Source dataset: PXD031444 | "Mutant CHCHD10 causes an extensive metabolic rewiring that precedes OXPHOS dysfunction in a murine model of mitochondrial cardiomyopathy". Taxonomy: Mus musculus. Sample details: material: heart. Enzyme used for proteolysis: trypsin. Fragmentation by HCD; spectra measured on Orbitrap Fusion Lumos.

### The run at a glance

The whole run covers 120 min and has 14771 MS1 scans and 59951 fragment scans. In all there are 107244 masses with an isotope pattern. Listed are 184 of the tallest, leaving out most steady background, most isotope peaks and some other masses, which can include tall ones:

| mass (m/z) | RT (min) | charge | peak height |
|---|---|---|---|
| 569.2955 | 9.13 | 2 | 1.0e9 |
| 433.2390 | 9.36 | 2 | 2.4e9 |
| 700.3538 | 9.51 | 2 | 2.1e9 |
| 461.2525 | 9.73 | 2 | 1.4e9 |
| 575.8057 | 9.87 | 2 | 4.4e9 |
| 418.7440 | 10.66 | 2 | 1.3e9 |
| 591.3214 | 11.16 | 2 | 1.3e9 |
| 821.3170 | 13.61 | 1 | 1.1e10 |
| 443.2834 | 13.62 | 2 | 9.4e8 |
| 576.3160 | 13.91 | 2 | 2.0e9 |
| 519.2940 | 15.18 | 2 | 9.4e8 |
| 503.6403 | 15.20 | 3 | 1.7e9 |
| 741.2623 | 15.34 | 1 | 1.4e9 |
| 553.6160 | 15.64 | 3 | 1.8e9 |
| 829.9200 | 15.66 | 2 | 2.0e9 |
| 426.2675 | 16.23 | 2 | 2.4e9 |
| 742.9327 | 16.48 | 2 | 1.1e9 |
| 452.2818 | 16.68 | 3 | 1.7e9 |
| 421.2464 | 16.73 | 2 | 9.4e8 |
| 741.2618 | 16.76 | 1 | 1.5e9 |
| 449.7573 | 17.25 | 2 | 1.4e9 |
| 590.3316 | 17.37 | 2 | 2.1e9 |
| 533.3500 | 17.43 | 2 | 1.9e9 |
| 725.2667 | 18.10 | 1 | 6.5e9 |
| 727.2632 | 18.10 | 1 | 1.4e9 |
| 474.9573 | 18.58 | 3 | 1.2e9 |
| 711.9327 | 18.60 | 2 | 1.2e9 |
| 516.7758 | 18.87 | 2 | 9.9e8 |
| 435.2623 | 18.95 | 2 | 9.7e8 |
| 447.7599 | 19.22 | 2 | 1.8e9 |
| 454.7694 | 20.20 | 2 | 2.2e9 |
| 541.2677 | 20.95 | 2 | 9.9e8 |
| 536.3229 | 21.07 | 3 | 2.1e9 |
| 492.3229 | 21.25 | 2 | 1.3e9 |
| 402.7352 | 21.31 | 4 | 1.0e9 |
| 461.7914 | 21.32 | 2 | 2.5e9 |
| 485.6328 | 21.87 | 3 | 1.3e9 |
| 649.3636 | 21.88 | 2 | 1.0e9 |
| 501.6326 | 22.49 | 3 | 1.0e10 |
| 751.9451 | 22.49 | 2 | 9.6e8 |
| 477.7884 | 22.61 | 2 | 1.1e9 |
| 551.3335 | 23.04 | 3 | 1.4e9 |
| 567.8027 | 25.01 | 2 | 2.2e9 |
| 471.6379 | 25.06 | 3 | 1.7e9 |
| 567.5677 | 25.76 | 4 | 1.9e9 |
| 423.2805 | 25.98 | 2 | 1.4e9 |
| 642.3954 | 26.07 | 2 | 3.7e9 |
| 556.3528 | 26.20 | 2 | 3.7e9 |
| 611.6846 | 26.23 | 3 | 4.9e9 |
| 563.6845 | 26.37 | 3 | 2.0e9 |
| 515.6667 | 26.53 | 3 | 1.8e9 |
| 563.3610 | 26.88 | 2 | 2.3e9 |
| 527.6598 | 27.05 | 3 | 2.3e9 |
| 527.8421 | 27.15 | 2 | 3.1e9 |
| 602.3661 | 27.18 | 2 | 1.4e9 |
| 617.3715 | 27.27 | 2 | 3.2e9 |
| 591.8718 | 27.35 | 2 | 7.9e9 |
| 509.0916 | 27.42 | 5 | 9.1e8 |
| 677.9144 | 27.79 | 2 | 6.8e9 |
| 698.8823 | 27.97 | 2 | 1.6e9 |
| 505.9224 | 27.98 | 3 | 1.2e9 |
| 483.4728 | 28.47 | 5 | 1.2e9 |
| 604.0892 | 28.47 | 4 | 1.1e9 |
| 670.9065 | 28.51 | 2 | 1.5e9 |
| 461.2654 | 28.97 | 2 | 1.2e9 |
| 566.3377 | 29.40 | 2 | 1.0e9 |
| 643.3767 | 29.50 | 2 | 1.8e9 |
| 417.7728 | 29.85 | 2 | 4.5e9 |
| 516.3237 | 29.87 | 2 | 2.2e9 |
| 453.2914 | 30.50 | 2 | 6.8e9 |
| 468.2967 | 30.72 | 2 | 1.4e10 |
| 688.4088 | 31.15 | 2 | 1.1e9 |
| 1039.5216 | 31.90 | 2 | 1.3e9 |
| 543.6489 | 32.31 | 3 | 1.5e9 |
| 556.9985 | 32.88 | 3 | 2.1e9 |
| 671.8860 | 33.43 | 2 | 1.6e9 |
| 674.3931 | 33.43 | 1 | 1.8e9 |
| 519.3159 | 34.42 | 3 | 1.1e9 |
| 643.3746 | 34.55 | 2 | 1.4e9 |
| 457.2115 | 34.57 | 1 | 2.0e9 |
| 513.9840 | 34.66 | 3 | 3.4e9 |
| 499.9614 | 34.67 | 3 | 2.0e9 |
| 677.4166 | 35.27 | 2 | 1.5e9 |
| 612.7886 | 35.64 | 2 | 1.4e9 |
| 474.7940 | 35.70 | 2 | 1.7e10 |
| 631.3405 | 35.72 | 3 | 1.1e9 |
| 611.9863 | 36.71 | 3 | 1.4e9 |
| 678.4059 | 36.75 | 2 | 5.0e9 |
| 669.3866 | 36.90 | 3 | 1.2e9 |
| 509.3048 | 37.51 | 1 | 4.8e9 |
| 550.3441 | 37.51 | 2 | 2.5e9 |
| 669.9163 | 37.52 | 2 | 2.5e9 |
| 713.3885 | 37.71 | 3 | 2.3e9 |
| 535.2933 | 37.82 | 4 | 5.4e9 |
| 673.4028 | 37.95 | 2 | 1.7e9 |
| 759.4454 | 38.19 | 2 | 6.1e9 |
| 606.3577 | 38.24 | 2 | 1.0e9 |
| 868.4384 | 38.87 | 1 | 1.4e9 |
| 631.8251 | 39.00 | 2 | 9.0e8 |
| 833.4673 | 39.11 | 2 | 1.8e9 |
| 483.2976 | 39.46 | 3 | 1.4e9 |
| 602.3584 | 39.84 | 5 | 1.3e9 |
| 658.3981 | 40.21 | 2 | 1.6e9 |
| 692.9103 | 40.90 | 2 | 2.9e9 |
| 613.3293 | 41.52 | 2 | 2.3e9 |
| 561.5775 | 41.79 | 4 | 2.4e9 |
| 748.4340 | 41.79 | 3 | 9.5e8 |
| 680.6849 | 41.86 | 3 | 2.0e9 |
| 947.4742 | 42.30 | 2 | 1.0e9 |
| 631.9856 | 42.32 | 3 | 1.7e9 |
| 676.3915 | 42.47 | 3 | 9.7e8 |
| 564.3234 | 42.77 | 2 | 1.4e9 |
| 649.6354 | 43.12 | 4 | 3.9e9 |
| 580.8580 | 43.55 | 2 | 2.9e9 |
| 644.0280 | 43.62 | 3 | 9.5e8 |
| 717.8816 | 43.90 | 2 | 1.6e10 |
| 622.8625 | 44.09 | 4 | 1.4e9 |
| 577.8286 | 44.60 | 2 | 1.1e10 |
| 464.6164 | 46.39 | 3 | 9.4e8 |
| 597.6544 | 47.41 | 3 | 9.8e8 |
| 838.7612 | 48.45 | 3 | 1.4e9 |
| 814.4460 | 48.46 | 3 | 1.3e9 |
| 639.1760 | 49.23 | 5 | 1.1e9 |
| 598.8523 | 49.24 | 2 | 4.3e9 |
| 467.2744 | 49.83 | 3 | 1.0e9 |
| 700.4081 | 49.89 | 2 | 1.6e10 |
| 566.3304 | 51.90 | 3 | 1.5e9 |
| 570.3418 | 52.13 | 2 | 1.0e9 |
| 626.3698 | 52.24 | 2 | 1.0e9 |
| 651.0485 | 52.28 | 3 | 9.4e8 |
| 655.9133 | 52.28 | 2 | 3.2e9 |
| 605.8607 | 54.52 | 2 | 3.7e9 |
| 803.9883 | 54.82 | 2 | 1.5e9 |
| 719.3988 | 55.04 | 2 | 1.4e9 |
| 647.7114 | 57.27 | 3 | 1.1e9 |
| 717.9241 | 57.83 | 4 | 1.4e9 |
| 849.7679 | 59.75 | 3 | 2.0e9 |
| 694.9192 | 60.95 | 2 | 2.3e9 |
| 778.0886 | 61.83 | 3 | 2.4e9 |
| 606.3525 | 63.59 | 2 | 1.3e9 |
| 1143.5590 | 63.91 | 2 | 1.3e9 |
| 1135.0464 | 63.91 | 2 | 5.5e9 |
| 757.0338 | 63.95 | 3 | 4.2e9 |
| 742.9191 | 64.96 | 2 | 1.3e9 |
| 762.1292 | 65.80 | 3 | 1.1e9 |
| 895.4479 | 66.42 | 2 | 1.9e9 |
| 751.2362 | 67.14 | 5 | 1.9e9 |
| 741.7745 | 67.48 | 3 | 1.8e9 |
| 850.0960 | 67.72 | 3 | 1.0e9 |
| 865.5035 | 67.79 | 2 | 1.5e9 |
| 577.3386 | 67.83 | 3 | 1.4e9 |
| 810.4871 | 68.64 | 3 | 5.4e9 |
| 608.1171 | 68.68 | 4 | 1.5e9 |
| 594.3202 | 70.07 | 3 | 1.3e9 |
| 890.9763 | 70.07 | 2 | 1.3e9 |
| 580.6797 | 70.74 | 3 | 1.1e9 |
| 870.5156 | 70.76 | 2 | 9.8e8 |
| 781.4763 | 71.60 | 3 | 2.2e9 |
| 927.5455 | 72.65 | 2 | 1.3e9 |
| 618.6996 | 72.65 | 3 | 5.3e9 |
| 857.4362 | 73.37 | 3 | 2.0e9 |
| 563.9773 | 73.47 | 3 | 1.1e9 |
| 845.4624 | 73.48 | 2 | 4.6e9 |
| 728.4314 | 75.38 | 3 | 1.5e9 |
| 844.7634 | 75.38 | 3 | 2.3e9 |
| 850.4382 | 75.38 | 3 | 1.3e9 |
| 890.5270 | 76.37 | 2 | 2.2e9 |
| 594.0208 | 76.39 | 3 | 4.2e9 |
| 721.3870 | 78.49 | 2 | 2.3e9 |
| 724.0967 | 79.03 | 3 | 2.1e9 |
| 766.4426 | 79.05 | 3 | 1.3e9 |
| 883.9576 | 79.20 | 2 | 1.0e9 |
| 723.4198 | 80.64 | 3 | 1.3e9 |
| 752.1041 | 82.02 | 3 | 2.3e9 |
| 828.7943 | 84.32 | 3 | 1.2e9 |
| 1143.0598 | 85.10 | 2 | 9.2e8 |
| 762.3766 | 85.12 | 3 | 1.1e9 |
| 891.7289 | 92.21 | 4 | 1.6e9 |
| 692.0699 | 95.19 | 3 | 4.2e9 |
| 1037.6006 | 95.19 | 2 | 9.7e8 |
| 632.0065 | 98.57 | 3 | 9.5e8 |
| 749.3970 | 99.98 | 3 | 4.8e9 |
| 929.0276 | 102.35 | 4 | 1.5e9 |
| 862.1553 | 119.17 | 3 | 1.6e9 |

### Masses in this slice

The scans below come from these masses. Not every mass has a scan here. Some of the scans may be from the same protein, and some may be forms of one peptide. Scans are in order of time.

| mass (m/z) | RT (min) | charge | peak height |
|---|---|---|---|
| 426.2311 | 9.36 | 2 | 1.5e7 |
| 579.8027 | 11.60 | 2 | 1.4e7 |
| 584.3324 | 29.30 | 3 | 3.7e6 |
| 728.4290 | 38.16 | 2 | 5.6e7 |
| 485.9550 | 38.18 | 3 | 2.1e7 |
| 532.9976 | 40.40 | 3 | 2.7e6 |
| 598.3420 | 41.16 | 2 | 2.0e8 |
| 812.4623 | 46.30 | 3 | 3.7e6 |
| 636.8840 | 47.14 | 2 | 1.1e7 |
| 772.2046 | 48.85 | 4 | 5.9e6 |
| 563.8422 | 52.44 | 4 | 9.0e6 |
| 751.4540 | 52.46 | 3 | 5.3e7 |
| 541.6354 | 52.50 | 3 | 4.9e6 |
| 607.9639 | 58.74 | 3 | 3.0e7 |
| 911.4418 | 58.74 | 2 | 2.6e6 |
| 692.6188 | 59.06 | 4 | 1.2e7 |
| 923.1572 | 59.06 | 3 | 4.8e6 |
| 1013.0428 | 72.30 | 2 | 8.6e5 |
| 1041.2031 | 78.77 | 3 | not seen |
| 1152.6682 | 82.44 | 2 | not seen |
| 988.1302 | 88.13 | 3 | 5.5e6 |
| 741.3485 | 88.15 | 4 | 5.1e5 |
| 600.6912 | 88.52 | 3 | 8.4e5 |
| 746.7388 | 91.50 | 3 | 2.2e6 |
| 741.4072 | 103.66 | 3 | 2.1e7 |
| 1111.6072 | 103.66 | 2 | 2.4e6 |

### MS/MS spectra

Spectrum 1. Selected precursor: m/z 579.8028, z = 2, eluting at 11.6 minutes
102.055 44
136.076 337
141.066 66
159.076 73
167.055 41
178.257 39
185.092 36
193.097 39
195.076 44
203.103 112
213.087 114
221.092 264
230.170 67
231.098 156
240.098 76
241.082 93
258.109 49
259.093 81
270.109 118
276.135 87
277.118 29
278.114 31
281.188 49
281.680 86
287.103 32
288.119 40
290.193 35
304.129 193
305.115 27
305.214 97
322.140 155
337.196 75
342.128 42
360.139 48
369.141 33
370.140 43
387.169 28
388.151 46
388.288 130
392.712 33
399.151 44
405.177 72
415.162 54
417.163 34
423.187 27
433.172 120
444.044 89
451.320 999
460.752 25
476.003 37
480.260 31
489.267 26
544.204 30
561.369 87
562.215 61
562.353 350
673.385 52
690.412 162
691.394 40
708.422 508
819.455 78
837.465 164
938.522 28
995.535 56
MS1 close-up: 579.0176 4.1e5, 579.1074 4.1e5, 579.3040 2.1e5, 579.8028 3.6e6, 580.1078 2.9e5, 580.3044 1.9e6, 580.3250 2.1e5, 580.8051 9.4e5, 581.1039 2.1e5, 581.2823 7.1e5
Peptide call: YGTEEQK[TMTpro]
Confidence: 98%
Ion assignments:
451.320 y1
708.422 y3
562.353 y2-NH3
136.076 Imm-Y
221.092 b2
304.129 b3-H2O
837.465 y4
690.412 y3-H2O
231.098 internal TE
322.140 b3
433.172 b4-H2O
270.109 internal GTE-H2O
213.087 internal TE-H2O
203.103 internal TE-CO
305.214 intact tag
241.082 internal EE-H2O
561.369 y2-H2O
259.093 internal EE
819.455 y4-H2O
240.098 internal EQ-H2O
159.076 internal GT
141.066 internal GT-H2O
562.215 b5-H2O
995.535 y6
258.109 internal EQ
360.139 internal TEE
102.055 Imm-E
342.128 internal TEE-H2O
691.394 y3-NH3
288.119 internal GTE
193.097 a2
417.163 internal GTEE
938.522 y5
489.267 y6-H2O++
460.752 y5-H2O++

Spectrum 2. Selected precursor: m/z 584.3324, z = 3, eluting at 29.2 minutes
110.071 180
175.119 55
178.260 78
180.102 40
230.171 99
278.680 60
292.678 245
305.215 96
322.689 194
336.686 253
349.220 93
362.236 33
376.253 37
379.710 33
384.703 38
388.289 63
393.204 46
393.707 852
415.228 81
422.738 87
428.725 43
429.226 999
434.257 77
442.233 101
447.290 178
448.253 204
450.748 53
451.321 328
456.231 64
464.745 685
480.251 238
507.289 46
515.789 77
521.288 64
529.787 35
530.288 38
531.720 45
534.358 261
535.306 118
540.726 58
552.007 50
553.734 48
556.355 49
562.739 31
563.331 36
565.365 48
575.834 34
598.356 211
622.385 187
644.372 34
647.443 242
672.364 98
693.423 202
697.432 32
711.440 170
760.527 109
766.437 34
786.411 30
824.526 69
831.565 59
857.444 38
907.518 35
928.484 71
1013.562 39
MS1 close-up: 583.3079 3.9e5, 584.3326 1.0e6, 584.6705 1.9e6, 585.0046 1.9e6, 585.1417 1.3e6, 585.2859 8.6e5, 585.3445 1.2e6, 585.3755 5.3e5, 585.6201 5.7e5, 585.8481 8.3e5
Peptide call: [TMTpro]-AAHLM[Oxidation]DVAGNK[TMTpro]
Confidence: 99%
Ion assignments:
451.321 y1
292.678 b3++
480.251 b6++
693.423 y4
622.385 y3
110.071 Imm-H
447.290 b2
305.215 intact tag
349.220 b4++
422.738 b5++
556.355 a3
565.365 y2
530.288 b7++ isotope
376.253 b1
907.518 y6
529.787 b7++
697.432 b4
Likely co-fragmented peptide: [TMTpro]-ETHNAAIIM[Oxidation]K[TMTpro], charge 3, m/z 584.67; its peaks: b2 535.306, y2 598.356, b3 672.364, y3 711.440, b4 786.411, y4 824.526, b5 857.444, b6 928.484

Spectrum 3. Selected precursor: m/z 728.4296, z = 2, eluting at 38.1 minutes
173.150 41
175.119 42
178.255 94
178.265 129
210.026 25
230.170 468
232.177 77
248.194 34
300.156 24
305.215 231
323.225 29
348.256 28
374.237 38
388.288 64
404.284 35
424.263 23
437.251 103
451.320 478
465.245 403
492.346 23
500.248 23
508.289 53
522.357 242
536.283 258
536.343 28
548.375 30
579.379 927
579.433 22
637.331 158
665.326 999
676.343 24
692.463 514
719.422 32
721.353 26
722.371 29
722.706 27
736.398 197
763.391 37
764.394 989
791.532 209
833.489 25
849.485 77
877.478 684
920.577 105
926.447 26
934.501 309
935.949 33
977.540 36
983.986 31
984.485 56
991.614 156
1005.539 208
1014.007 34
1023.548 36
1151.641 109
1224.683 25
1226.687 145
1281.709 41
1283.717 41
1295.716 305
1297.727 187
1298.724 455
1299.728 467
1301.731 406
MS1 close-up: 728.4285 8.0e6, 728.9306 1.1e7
Peptide call: [TMTpro]-C[Carbamidomethyl]AEVIGAK[TMTpro]
Confidence: 99%
Ion assignments:
665.326 b3
764.394 b4
579.379 y3
877.478 b5
692.463 y4
451.320 y1
465.245 b1
934.501 b6
536.283 b2
522.357 y2
305.215 intact tag
791.532 y5
1005.539 b7
736.398 a4
637.331 a3
991.614 y7
920.577 y6
437.251 a1
849.485 a5
508.289 a2
977.540 a7
719.422 p-H2O++
300.156 internal AEV

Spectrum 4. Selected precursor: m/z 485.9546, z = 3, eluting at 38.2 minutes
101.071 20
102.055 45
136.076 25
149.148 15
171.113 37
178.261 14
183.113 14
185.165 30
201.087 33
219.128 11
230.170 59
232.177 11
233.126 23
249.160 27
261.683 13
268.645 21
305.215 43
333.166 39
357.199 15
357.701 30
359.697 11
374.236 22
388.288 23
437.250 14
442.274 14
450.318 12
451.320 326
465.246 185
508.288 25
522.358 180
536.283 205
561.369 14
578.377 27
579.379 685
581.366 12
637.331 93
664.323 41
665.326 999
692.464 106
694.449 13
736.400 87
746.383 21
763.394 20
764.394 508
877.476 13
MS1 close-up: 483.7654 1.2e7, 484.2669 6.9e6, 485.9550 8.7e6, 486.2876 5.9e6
The same neutral mass as scan 3, in a different charge state and at about the same time. Recurring here: scan 3's b2, b3, b4, b5, y1, y2, y3 and y4.
Peptide call: [TMTpro]-C[Carbamidomethyl]AEVIGAK[TMTpro]
Confidence: 99%
Ion assignments:
665.326 b3
579.379 y3
764.394 b4
451.320 y1
536.283 b2
465.246 b1
522.358 y2
692.464 y4
637.331 a3
736.400 a4
102.055 Imm-E
305.215 intact tag
171.113 internal IG
201.087 internal AE
508.288 a2
746.383 b4-H2O
561.369 y3-H2O
437.250 a1
877.476 b5
261.683 y2++

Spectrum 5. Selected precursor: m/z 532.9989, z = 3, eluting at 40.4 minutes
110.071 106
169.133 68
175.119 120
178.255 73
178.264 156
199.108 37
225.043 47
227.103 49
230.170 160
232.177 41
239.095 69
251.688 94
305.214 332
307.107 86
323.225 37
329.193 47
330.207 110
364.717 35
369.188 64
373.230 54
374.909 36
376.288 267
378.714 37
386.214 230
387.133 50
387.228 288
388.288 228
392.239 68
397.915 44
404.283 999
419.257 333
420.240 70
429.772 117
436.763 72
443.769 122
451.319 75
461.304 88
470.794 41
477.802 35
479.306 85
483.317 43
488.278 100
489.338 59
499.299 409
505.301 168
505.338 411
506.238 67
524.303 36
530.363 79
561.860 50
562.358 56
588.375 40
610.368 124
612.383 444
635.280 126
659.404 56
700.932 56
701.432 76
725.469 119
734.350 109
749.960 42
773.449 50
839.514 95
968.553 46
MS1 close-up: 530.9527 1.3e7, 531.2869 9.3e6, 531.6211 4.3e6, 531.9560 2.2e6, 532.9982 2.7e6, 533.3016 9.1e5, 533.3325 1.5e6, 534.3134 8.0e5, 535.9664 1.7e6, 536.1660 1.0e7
Peptide call: VPK[TMTpro]ENILLGPGR
Confidence: 50%
Alternatives: VPK[TMTpro]ENIILGPGR 50%
The I/L forms fit the peaks equally well.
Ion assignments, assuming the first:
612.383 y6
499.299 y5
305.214 intact tag
386.214 y4
175.119 y1
725.469 y7
839.514 y8
701.432 y10++ isotope
436.763 b5++
169.133 a2
369.188 y4-NH3
659.404 internal PK[TMTpro]E
700.932 y10++
773.449 internal PK[TMTpro]EN
329.193 y3
968.553 y9

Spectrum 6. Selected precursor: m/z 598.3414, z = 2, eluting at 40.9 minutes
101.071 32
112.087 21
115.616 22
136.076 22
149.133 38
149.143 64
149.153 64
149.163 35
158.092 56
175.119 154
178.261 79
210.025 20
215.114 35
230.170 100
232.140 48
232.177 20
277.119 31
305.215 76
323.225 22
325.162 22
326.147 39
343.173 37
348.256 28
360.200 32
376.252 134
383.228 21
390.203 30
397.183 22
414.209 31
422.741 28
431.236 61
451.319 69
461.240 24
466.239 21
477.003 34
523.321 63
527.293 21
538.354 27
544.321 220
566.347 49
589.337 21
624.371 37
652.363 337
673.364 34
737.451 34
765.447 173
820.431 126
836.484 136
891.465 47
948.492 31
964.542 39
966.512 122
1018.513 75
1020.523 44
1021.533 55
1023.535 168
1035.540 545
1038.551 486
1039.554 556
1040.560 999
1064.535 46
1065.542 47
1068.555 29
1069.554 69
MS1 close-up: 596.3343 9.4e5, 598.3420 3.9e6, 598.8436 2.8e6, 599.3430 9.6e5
Peptide call: [TMTpro]-AFEIAQGR
Confidence: 99%
Ion assignments:
652.363 b3
544.321 y5
765.447 b4
175.119 y1
836.484 b5
376.252 b1
820.431 y7
305.215 intact tag
523.321 b2
431.236 y4
158.092 y1-NH3
232.140 y2
964.542 b6
624.371 a3
343.173 y3-NH3
215.114 y2-NH3
737.451 a4
673.364 y6
101.071 Imm-Q
360.200 y3
414.209 y4-NH3
390.203 internal FEI
348.256 a1
461.240 internal FEIA
527.293 y5-NH3
112.087 Imm-R-NH3
589.337 p-H2O++

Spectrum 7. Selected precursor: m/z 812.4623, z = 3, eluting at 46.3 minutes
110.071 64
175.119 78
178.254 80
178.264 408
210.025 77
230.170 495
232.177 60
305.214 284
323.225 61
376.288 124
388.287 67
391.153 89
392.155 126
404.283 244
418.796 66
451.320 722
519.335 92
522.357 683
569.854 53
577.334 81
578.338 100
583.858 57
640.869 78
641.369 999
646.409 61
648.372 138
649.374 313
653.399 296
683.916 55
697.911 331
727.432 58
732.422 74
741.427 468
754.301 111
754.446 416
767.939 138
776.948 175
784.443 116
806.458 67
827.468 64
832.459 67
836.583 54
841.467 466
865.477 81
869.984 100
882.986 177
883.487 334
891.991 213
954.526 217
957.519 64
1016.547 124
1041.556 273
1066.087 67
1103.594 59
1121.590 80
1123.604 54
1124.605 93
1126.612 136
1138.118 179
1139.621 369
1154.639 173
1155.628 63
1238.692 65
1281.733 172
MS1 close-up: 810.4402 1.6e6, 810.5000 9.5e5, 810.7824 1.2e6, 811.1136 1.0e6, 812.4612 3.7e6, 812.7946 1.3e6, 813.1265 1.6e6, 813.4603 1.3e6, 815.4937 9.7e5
Peptide call: [TMTpro]-VK[TMTpro]NSEDLSAETMAK[TMTpro]
Confidence: 99%
Ion assignments:
641.369 b6++
451.320 y1
522.357 y2
741.427 b8++
841.467 b10++
754.446 y4
883.487 y5
697.911 b7++
653.399 y3
305.214 intact tag
1041.556 y7
404.283 b1
954.526 y6
891.991 b11++
882.986 b11-H2O++
776.948 b9++
1154.639 y8
1281.733 b6
767.939 b9-H2O++
1016.547 y13++
376.288 a1
519.335 b4++
865.477 y5-H2O
732.422 b8-H2O++
832.459 b10-H2O++
806.458 p-H2O+++
418.796 b2++
957.519 b12++
583.858 b5++
836.583 b2

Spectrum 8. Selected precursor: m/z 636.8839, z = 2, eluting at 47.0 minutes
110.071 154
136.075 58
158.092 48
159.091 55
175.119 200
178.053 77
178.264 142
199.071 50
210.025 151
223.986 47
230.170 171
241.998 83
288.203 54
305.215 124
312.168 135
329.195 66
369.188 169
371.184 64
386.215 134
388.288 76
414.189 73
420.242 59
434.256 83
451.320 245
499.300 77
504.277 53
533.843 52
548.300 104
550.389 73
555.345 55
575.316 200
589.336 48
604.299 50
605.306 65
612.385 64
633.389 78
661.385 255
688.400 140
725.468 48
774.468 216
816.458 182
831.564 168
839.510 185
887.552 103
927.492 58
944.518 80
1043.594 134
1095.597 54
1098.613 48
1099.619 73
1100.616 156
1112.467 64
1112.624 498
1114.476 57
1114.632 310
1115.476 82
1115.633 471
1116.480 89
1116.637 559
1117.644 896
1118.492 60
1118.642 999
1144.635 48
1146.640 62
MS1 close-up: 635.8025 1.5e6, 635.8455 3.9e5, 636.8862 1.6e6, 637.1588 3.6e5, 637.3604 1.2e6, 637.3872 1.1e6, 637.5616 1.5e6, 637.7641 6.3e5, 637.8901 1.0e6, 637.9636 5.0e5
Peptide call: [TMTpro]-ENIILGPGR
Confidence: 65%
Alternatives: [TMTpro]-ENILLGPGR 35%
The I/L forms fit the peaks equally well.
Ion assignments, assuming the first:
661.385 b3
774.468 b4
175.119 y1
839.510 y8
369.188 y4-NH3
312.168 y3-NH3
386.215 y4
305.215 intact tag
548.300 b2
887.552 b5
434.256 b1
633.389 a3
499.300 y5
329.195 y3
612.385 y6
158.092 y1-NH3
725.468 y7

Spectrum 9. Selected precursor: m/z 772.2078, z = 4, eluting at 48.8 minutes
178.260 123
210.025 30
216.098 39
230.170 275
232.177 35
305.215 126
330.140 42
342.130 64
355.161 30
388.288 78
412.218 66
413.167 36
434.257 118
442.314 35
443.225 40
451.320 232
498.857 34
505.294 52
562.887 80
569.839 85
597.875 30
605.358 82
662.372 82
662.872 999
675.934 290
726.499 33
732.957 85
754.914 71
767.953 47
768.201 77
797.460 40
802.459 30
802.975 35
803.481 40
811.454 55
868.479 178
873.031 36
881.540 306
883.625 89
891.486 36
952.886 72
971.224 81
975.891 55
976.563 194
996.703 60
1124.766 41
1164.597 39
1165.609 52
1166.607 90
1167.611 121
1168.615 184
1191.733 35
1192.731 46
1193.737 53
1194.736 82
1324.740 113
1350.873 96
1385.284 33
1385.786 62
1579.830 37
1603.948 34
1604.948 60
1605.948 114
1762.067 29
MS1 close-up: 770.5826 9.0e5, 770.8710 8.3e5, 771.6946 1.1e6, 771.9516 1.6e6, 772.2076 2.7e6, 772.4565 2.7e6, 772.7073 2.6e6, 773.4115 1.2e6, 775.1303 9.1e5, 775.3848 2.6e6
Peptide call: [TMTpro]-EANSK[TMTpro]ADPSLNPEQLK[TMTpro]K[TMTpro]
Confidence: 99%
Ion assignments:
662.872 b7++
881.540 y10++
675.934 y6++
451.320 y1
868.479 b11++
305.215 intact tag
434.257 b1
1324.740 b7
883.625 y2
732.957 y7++
569.839 b5++
605.358 b6++
562.887 y4++
768.201 p-NH3++++ isotope
754.914 b9++
412.218 internal PSLN
996.703 y3
811.454 b10++
505.294 b2
767.953 p-NH3++++
1124.766 y4
873.031 y10-NH3++
442.314 y2++
498.857 y3++
355.161 internal PEQ
1762.067 y10

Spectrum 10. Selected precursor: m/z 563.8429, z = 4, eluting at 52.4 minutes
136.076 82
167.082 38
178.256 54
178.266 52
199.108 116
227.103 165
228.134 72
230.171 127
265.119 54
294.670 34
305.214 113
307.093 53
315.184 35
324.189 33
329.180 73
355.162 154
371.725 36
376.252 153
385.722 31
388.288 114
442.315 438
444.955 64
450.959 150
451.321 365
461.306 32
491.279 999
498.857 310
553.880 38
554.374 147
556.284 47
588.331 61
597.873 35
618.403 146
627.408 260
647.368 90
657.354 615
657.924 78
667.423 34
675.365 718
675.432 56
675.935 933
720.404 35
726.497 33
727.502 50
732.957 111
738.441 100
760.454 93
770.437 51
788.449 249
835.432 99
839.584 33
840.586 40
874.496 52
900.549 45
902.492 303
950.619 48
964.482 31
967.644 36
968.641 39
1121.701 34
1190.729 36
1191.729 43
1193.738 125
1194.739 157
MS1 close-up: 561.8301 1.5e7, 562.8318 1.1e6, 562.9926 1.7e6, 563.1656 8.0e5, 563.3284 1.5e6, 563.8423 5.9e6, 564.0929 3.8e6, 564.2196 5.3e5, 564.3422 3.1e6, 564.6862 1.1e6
Relative to scan 9, this peptide measures about 833.46 Da lighter. Recurring here: that scan's y1, y2++, y3++, y6++ and y7++. Shifted by that mass: that scan's b7 to 491.279 (b2 here).
Peptide call: [TMTpro]-ADPSLNPEQLK[TMTpro]K[TMTpro]
Confidence: 99%
Ion assignments:
491.279 b2
675.935 y6++
675.365 b4
657.354 b4-H2O
442.315 y2++
451.321 y1
498.857 y3++
902.492 b6
627.408 y5++
788.449 b5
227.103 internal PE
355.162 internal PEQ
376.252 b1
450.959 y6+++
554.374 y4-NH3++
618.403 y5-H2O++
199.108 internal PE-CO
305.214 intact tag
732.957 y7++
760.454 a5
647.368 a4
228.134 internal LN
588.331 b3
874.496 a6
770.437 b5-H2O
900.549 internal PEQLK[TMTpro]
667.423 y6-NH3++

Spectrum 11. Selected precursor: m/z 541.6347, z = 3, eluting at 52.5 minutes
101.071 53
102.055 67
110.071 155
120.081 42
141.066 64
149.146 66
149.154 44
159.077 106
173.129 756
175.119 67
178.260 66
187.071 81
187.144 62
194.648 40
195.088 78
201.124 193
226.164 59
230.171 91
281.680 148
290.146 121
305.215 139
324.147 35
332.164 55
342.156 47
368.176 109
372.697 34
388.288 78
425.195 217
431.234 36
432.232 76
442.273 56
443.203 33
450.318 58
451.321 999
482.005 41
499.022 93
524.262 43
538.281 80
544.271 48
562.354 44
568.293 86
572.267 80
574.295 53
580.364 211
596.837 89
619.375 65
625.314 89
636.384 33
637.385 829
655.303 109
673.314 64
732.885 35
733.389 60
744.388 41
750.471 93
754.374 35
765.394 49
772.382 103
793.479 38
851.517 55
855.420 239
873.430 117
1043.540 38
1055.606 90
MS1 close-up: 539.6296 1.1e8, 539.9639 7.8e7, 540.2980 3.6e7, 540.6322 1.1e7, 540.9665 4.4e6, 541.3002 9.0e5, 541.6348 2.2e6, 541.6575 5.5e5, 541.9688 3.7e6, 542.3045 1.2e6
Peptide call: TVMVHGFTLGEK[TMTpro]
Confidence: 99%
Ion assignments:
451.321 y1
637.385 y3
173.129 a2
855.420 b8-H2O
425.195 internal MVHG
580.364 y2
201.124 b2
110.071 Imm-H
281.680 y2-H2O++
305.215 intact tag
873.430 b8
368.176 internal MVH
159.077 internal GE-CO
772.382 b7
750.471 y4
1055.606 y7
625.314 b6
596.837 y8++
568.293 b5
187.071 internal GE
195.088 internal HG
102.055 Imm-E
619.375 y3-H2O
226.164 y1++
851.517 y5
332.164 b3
342.156 internal HGF
562.354 y2-H2O
120.081 Imm-F
744.388 a7
1043.540 b10
431.234 b4
754.374 b7-H2O
443.203 internal HGFT

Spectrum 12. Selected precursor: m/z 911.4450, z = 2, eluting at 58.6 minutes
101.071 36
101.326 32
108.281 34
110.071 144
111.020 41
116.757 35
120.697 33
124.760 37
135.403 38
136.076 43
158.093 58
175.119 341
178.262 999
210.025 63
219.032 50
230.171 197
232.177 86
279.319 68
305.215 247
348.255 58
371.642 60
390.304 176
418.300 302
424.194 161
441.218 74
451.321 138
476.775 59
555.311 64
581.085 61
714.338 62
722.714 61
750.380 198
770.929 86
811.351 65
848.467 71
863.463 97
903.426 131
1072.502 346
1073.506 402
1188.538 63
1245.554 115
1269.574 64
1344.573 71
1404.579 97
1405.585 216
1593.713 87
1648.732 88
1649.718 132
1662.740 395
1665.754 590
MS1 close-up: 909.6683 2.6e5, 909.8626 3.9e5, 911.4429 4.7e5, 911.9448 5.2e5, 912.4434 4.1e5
Peptide call: [TMTpro]-LC[Carbamidomethyl]GDLMNC[Carbamidomethyl]LHER
Confidence: 99%
Ion assignments:
1073.506 y8 isotope
1072.502 y8
175.119 y1
418.300 b1
305.215 intact tag
750.380 b4
390.304 a1
424.194 y3-NH3
110.071 Imm-H
1404.579 y11
863.463 b5
441.218 y3
811.351 y6-NH3
714.338 y5
158.093 y1-NH3

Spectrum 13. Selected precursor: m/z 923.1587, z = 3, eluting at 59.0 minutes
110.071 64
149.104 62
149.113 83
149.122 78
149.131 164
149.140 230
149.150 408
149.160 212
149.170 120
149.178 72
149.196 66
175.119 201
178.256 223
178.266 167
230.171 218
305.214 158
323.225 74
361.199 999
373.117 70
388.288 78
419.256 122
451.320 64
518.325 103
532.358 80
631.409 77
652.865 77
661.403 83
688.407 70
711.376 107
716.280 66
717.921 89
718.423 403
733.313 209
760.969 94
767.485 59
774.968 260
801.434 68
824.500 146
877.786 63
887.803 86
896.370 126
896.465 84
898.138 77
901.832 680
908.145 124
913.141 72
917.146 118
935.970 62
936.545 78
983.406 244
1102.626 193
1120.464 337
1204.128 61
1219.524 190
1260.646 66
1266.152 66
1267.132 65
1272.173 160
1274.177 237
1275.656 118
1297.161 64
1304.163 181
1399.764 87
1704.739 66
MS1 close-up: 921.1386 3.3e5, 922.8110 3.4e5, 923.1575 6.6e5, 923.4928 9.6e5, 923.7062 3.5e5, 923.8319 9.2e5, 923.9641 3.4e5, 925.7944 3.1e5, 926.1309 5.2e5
Peptide call: [TMTpro]-NVLK[TMTpro]EENIVHSYPC[Carbamidomethyl]DWR
Confidence: 99%
Ion assignments:
361.199 y2
718.423 b7++
1120.464 y8
774.968 b8++
983.406 y7
733.313 y5
175.119 y1
1219.524 y9
305.214 intact tag
824.500 b9++
896.370 y6
419.256 b1
917.146 p-H2O+++
518.325 b2
661.403 b6++
532.358 b4++
936.545 b11++
631.409 b3
373.117 internal PC[Carbamidomethyl]D
1704.739 y13
716.280 y5-NH3
110.071 Imm-H
1297.161 b16++
1204.128 b15++

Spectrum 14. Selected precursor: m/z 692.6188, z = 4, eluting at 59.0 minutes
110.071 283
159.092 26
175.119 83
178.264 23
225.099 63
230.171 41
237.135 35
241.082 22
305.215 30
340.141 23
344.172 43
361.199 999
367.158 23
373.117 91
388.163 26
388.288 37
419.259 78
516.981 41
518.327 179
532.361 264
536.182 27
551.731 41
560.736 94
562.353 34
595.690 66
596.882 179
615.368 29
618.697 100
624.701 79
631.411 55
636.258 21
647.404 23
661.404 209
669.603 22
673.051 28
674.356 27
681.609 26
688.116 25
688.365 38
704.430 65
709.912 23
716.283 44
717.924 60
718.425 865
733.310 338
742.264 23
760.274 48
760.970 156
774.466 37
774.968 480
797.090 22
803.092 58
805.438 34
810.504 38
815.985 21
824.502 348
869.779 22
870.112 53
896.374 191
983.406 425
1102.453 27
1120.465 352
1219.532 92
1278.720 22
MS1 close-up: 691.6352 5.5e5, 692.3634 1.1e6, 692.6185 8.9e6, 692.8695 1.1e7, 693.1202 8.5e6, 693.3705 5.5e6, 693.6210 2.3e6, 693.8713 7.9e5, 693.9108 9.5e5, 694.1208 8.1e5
Same neutral mass as scan 13, in a different charge state and at about the same time. Recurring here: that scan's b9++, y1, y2, y5, y6, y7, y8 and y9.
Peptide call: [TMTpro]-NVLK[TMTpro]EENIVHSYPC[Carbamidomethyl]DWR
Confidence: 99%
Ion assignments:
361.199 y2
718.425 b7++
774.968 b8++
983.406 y7
1120.465 y8
824.502 b9++
733.310 y5
110.071 Imm-H
532.361 b4++
661.404 b6++
896.374 y6
518.327 b2
596.882 b5++
560.736 y8++
1219.532 y9
373.117 internal PC[Carbamidomethyl]D
175.119 y1
624.701 b11+++
419.259 b1
595.690 b10+++
225.099 internal HS
803.092 b15+++
631.411 b3
716.283 y5-NH3
344.172 y2-NH3
551.731 y8-H2O++
688.365 p-NH3++++
237.135 internal VH
562.353 internal K[TMTpro]E
805.438 internal K[TMTpro]EEN
305.215 intact tag
536.182 internal YPC[Carbamidomethyl]D
1102.453 y8-H2O
159.092 Imm-W
388.163 internal HSY
688.116 p-H2O++++
367.158 y5++
709.912 b7-NH3++
636.258 y4
815.985 b9-NH3++

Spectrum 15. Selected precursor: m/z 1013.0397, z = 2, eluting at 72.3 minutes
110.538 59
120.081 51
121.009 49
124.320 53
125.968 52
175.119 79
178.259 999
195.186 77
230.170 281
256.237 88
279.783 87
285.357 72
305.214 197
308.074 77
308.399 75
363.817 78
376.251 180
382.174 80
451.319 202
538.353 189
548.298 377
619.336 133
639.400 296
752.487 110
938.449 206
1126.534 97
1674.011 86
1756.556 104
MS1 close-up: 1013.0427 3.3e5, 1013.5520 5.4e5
Peptide call: [TMTpro]-AGDAFGDTSFLTSK[TMTpro]
Confidence: 99%
Ion assignments:
548.298 b3
639.400 y3
938.449 b7
451.319 y1
305.214 intact tag
538.353 y2
376.251 b1
619.336 b4
752.487 y4
1126.534 b9
120.081 Imm-F

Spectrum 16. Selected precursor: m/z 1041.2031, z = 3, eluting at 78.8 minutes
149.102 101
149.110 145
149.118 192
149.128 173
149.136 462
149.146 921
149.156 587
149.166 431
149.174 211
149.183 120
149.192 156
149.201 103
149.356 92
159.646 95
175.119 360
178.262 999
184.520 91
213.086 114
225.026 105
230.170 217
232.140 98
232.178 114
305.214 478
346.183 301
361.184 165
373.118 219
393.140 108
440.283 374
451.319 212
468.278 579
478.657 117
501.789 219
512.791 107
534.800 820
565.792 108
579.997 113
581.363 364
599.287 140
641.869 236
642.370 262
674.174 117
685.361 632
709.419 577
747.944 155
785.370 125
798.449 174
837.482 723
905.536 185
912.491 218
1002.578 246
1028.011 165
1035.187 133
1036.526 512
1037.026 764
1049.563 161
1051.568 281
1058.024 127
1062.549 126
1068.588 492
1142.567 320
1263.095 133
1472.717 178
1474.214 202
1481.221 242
Peptide call: [TMTpro]-YLQQPDC[Carbamidomethyl]LLVGTNMDNRLPLENGR picked at isotope +1
Confidence: 90%
Ion assignments:
534.800 y9++
1037.026 y18++ isotope
837.482 b4
685.361 y6
468.278 b1
709.419 b3
1036.526 y18++
1068.588 y9
305.214 intact tag
440.283 a1
581.363 b2
175.119 y1
1142.567 y20++
346.183 y3
1051.568 y9-NH3
373.118 internal PDC[Carbamidomethyl]
798.449 y7
1028.011 y18-NH3++
1049.563 b6
599.287 internal PDC[Carbamidomethyl]LL
1035.187 p-NH3+++
785.370 y14-NH3++
213.086 internal PD
232.140 y2

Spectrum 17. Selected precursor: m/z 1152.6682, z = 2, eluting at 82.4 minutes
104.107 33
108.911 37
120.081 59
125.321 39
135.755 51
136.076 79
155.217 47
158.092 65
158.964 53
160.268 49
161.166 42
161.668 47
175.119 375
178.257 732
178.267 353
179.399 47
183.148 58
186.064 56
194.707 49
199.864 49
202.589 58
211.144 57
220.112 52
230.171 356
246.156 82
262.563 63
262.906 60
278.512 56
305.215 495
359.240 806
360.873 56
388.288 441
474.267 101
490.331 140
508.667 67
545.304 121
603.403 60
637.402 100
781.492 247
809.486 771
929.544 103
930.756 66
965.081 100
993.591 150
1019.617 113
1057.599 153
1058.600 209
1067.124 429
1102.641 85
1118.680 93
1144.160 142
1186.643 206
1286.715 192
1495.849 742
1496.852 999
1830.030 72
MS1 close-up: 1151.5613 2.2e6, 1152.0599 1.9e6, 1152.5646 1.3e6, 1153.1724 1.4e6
Peptide call: TAFGK[TMTpro]PLVEQGTILADIAR
Confidence: 99%
Ion assignments:
1496.852 y14 isotope
359.240 y3
809.486 b5
1495.849 y14
305.215 intact tag
175.119 y1
781.492 a5
1186.643 y11
1057.599 y10
1144.160 p-NH3++
545.304 y5
1019.617 b7
929.544 y9
474.267 y4
637.402 internal FGK[TMTpro]
1118.680 b8
246.156 y2
158.092 y1-NH3
120.081 Imm-F

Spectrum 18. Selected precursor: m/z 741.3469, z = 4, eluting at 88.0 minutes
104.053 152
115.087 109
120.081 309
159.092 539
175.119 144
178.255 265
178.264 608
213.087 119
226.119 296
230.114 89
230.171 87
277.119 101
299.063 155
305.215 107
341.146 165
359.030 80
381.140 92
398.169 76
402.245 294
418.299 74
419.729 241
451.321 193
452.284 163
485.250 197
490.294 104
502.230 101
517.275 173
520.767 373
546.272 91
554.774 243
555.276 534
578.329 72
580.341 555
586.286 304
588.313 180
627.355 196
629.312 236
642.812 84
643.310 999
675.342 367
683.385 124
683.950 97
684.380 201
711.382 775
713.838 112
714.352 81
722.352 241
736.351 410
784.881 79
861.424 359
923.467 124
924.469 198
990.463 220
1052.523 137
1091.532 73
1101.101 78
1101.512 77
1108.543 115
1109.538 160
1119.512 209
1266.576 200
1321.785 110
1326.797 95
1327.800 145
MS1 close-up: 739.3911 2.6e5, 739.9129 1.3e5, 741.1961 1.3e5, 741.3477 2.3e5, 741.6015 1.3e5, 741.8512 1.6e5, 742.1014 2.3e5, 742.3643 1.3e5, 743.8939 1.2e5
Peptide call: [TMTpro]-ANHGPGMAMNWPQFEEWSADLNR
Confidence: 99%
Ion assignments:
643.310 b10++
159.092 Imm-W
736.351 b11++
520.767 b8++
675.342 y6
861.424 y7
120.081 Imm-F
586.286 b9++
226.119 internal PQ
402.245 y3
419.729 b6++
990.463 y8
1119.512 y9
684.380 b4
1266.576 y10
485.250 b7++
627.355 b3
588.313 y5
517.275 y4
104.053 Imm-M
175.119 y1
305.215 intact tag
490.294 b2
502.230 internal PQFE
277.119 internal FE
784.881 b12++
1101.512 y9-H2O

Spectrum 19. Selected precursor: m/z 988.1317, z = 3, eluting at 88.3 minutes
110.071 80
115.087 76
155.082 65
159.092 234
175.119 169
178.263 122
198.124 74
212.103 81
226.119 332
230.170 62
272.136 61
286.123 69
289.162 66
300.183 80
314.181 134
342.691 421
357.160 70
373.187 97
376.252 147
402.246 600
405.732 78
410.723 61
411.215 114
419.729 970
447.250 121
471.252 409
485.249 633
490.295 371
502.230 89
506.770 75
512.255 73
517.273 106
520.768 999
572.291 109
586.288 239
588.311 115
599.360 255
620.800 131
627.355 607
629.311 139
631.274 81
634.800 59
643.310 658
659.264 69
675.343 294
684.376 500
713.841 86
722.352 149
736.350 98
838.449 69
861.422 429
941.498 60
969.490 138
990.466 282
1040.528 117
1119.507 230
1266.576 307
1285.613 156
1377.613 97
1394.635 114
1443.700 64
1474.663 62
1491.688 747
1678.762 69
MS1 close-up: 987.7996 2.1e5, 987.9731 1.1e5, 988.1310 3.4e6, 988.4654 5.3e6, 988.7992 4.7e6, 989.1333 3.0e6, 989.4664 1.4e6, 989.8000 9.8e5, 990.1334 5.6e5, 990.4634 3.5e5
Same neutral mass as scan 18, at another charge and at about the same time. Recurring here: that scan's y3, y4, y5, y6, y7, y8, y9 and y10.
Peptide call: [TMTpro]-ANHGPGMAMNWPQFEEWSADLNR
Confidence: 99%
Ion assignments:
520.768 b8++
419.729 b6++
1491.688 y12
643.310 b10++
485.249 b7++
627.355 b3
402.246 y3
684.376 b4
861.422 y7
342.691 b4++
490.295 b2
226.119 internal PQ
1266.576 y10
675.343 y6
990.466 y8
599.360 a3
586.288 b9++
159.092 Imm-W
1119.507 y9
175.119 y1
1285.613 b10
376.252 b1
969.490 b7
314.181 b3++
1040.528 b8
588.311 y5
411.215 b6-NH3++
1394.635 y11
517.273 y4
736.350 b11++
373.187 internal PQF
1377.613 y11-NH3
502.230 internal PQFE
631.274 internal PQFEE
212.103 internal GPG
110.071 Imm-H
198.124 internal PQ-CO
512.255 b8-NH3++
357.160 internal PGMA
286.123 internal PGM
838.449 b6
289.162 y2
155.082 internal GP
1474.663 y12-NH3
410.723 b6-H2O++
272.136 y2-NH3
941.498 a7
634.800 b10-NH3++

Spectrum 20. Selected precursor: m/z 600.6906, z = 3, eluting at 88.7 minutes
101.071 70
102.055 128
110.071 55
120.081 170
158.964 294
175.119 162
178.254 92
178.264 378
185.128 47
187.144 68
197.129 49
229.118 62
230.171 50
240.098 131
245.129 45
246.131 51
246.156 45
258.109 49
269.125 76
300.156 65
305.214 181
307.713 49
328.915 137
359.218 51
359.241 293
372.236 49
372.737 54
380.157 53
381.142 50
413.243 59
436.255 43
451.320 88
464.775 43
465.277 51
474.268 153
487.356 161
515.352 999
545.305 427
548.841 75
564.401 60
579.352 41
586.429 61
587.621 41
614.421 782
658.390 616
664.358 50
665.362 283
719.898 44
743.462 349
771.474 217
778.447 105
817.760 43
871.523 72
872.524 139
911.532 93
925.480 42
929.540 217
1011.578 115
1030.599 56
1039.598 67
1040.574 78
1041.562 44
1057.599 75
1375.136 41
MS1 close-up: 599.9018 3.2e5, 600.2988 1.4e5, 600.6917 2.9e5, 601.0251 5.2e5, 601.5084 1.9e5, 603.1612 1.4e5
Compared with scan 17, the neutral mass is about 504.27 Da lighter. Recurring here: that scan's y1, y2, y3, y4, y5, y9 and y10. Moved by the same mass: that scan's b7 to 515.352 (b2 here), b8 to 614.421 (b3 here).
Peptide call: [TMTpro]-PLVEQGTILADIAR
Confidence: 99%
Ion assignments:
515.352 b2
614.421 b3
658.390 y6
545.305 y5
743.462 b4
359.241 y3
929.540 y9
771.474 y7
305.214 intact tag
175.119 y1
487.356 a2
474.268 y4
872.524 y8
240.098 internal EQ-H2O
102.055 Imm-E
1011.578 b7-H2O
1040.574 y10-NH3
1057.599 y10
871.523 b5
101.071 Imm-Q
1039.598 y10-H2O
300.156 internal LAD
229.118 internal VE
586.429 a3
413.243 internal ILAD
465.277 y9++
258.109 internal EQ
185.128 internal LA
246.156 y2

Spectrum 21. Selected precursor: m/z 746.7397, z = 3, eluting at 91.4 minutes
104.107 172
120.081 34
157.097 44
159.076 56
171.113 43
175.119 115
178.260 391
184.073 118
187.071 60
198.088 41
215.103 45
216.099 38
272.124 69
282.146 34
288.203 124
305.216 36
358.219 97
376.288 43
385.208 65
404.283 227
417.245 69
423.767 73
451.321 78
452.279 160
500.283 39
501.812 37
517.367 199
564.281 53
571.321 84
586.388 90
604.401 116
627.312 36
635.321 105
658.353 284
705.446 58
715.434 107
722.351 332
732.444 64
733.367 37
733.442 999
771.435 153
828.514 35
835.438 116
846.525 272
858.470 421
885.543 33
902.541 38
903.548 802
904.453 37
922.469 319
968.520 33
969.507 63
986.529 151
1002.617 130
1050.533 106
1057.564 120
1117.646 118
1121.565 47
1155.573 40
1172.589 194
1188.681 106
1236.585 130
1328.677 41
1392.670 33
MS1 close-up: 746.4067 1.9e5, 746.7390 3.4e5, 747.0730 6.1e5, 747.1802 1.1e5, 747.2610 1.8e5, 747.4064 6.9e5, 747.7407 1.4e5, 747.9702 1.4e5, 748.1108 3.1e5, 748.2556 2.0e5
Peptide call: [TMTpro]-VLSELGVDAQSLSAM[Oxidation]EIR
Confidence: 99%
Ion assignments:
733.442 b4
903.548 b6
858.470 y8-CH4SO
722.351 y6
922.469 y8
658.353 y6-CH4SO
846.525 b5
404.283 b1
517.367 b2
1172.589 y11-CH4SO
771.435 y7-CH4SO
986.529 y9-CH4SO
1236.585 y11
1002.617 b7
288.203 y2
1057.564 y10-CH4SO
1117.646 b8
604.401 b3
835.438 y7
175.119 y1
715.434 b4-H2O
1050.533 y9
1188.681 b9
635.321 y5
586.388 b3-H2O
571.321 y5-CH4SO
272.124 internal GVD
417.245 y3
385.208 internal LGVD
187.071 internal DA
705.446 a4
159.076 internal SA
564.281 y4
1121.565 y10
215.103 internal VD
157.097 internal GV
376.288 a1
171.113 internal LG
198.088 internal QS-H2O
1328.677 y13-CH4SO
500.283 y4-CH4SO
216.099 internal QS
904.453 y8-H2O
305.216 intact tag
828.514 b5-H2O
1392.670 y13
885.543 b6-H2O

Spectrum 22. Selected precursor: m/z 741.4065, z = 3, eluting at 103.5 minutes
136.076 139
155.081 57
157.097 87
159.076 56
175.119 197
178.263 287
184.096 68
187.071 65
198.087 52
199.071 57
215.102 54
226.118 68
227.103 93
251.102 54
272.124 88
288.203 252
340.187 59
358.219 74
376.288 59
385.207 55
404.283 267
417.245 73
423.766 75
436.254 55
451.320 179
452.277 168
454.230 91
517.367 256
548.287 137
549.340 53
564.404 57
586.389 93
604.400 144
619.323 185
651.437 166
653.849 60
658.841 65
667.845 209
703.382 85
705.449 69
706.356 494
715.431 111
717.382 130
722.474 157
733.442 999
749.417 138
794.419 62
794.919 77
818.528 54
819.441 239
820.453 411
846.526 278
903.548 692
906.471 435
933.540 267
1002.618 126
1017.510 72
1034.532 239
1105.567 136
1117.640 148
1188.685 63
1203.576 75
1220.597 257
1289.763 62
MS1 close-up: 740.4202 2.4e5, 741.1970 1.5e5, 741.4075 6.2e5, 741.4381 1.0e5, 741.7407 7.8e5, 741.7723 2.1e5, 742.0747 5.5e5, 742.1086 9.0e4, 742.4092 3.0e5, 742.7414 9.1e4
Compared with scan 21, the neutral mass is about 16.00 Da lighter. Shared peaks include that scan's b5, b6, b7, b8, b9, y1, y2 and y3. Moved by the same mass: scan 21's y4 to 548.287, y5 to 619.323, y6 to 706.356, y7 to 819.441, y8 to 906.471.
Peptide call: [TMTpro]-VLSELGVDAQSLSAMEIR
Confidence: 99%
Ion assignments:
733.442 b4
903.548 b6
706.356 y6
906.471 y8
846.526 b5
404.283 b1
1220.597 y11
517.367 b2
288.203 y2
1034.532 y9
819.441 y7
175.119 y1
619.323 y5
1117.640 b8
604.400 b3
548.287 y4
1105.567 y10
1002.618 b7
715.431 b4-H2O
586.389 b3-H2O
272.124 internal GVD
157.097 internal GV
1203.576 y11-NH3
417.245 y3
1017.510 y9-NH3
705.449 a4
187.071 internal DA
1188.685 b9
376.288 a1
159.076 internal SA
385.207 internal LGVD
215.102 internal VD
818.528 a5

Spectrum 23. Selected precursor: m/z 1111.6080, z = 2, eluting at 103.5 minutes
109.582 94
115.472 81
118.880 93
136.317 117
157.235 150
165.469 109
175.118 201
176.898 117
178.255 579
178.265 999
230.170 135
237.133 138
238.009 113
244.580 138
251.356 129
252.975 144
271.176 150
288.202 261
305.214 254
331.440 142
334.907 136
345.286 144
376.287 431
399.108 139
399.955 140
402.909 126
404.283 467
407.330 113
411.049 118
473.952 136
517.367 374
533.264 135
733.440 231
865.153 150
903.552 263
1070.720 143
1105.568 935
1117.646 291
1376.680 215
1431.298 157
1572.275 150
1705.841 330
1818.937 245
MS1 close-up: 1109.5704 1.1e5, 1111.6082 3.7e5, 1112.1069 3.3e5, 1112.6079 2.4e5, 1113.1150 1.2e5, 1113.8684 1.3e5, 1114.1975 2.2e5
The same neutral mass as scan 22, at another charge and at about the same time. The peaks in common include that scan's b1, b2, b4, b6, b8, y1, y2 and y10.
Peptide call: [TMTpro]-VLSELGVDAQSLSAMEIR
Confidence: 90%
Ion assignments:
1105.568 y10
404.283 b1
376.287 a1
517.367 b2
1705.841 y16
1117.646 b8
903.552 b6
288.202 y2
305.214 intact tag
1818.937 y17
733.440 b4
1376.680 y13
175.118 y1
271.176 y2-NH3

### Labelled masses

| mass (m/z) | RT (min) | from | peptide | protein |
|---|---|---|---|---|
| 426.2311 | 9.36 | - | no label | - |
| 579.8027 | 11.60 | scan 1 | YGTEEQK[TMTpro] | Acad10 |
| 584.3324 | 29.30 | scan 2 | [TMTpro]-AAHLM[Oxidation]DVAGNK[TMTpro] | Acad10 |
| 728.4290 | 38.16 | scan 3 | [TMTpro]-C[Carbamidomethyl]AEVIGAK[TMTpro] | Iars2 |
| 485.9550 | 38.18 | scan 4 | [TMTpro]-C[Carbamidomethyl]AEVIGAK[TMTpro] | Iars2 |
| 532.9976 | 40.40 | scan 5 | VPK[TMTpro]ENILLGPGR (I or L uncertain) | Acad10 |
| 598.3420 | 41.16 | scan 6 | [TMTpro]-AFEIAQGR | a variant or close relative of Acad10 |
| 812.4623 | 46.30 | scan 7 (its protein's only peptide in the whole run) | [TMTpro]-VK[TMTpro]NSEDLSAETMAK[TMTpro] | Ppme1 (rests on one peptide) |
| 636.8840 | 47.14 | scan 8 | [TMTpro]-ENIILGPGR (I or L uncertain) | Acad10 |
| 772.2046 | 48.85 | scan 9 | [TMTpro]-EANSK[TMTpro]ADPSLNPEQLK[TMTpro]K[TMTpro] | Pacsin2 |
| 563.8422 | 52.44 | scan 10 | [TMTpro]-ADPSLNPEQLK[TMTpro]K[TMTpro] | Pacsin2 |
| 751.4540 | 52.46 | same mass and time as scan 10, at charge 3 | [TMTpro]-ADPSLNPEQLK[TMTpro]K[TMTpro] | Pacsin2 |
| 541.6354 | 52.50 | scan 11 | TVMVHGFTLGEK[TMTpro] | Iars2 |
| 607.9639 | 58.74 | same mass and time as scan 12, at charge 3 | [TMTpro]-LC[Carbamidomethyl]GDLMNC[Carbamidomethyl]LHER | Pacsin2 |
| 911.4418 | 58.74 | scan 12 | [TMTpro]-LC[Carbamidomethyl]GDLMNC[Carbamidomethyl]LHER | Pacsin2 |
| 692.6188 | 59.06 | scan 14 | [TMTpro]-NVLK[TMTpro]EENIVHSYPC[Carbamidomethyl]DWR | Iars2 |
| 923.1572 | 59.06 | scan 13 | [TMTpro]-NVLK[TMTpro]EENIVHSYPC[Carbamidomethyl]DWR | Iars2 |
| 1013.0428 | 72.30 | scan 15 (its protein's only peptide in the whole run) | [TMTpro]-AGDAFGDTSFLTSK[TMTpro] | Cdc42ep4 (rests on one peptide) |
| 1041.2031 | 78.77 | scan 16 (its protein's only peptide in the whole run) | [TMTpro]-YLQQPDC[Carbamidomethyl]LLVGTNMDNRLPLENGR picked at isotope +1 | Pgp (rests on one peptide) |
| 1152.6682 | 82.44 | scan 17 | TAFGK[TMTpro]PLVEQGTILADIAR | Acad10 |
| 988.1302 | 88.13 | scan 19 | [TMTpro]-ANHGPGMAMNWPQFEEWSADLNR | Pacsin2 |
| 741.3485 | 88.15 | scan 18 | [TMTpro]-ANHGPGMAMNWPQFEEWSADLNR | Pacsin2 |
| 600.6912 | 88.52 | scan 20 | [TMTpro]-PLVEQGTILADIAR | Acad10 |
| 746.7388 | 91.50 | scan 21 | [TMTpro]-VLSELGVDAQSLSAM[Oxidation]EIR | Iars2 |
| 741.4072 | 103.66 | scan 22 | [TMTpro]-VLSELGVDAQSLSAMEIR | Iars2 |
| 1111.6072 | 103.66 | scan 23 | [TMTpro]-VLSELGVDAQSLSAMEIR | Iars2 |

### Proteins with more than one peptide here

- Scans 1, 2, 5, 6, 8, 17 and 20: 7 peptides of Acyl-CoA dehydrogenase family member 10 (Acad10, Q8K370) or of its close relatives.
- Scans 3, 4, 11, 13, 14, 21, 22 and 23: 4 peptides of Isoleucine--tRNA ligase, mitochondrial (Iars2, Q8BIJ6). These scans cover residues 164-181, 452-468, 650-661 and 1005-1012 of its 1012 residues.
- Scans 9, 10, 12, 18 and 19: 4 peptides of Protein kinase C and casein kinase substrate in neurons protein 2 (Pacsin2, Q9WVE8). These scans cover residues 37-48, 173-189 and 288-310 of its 486 residues.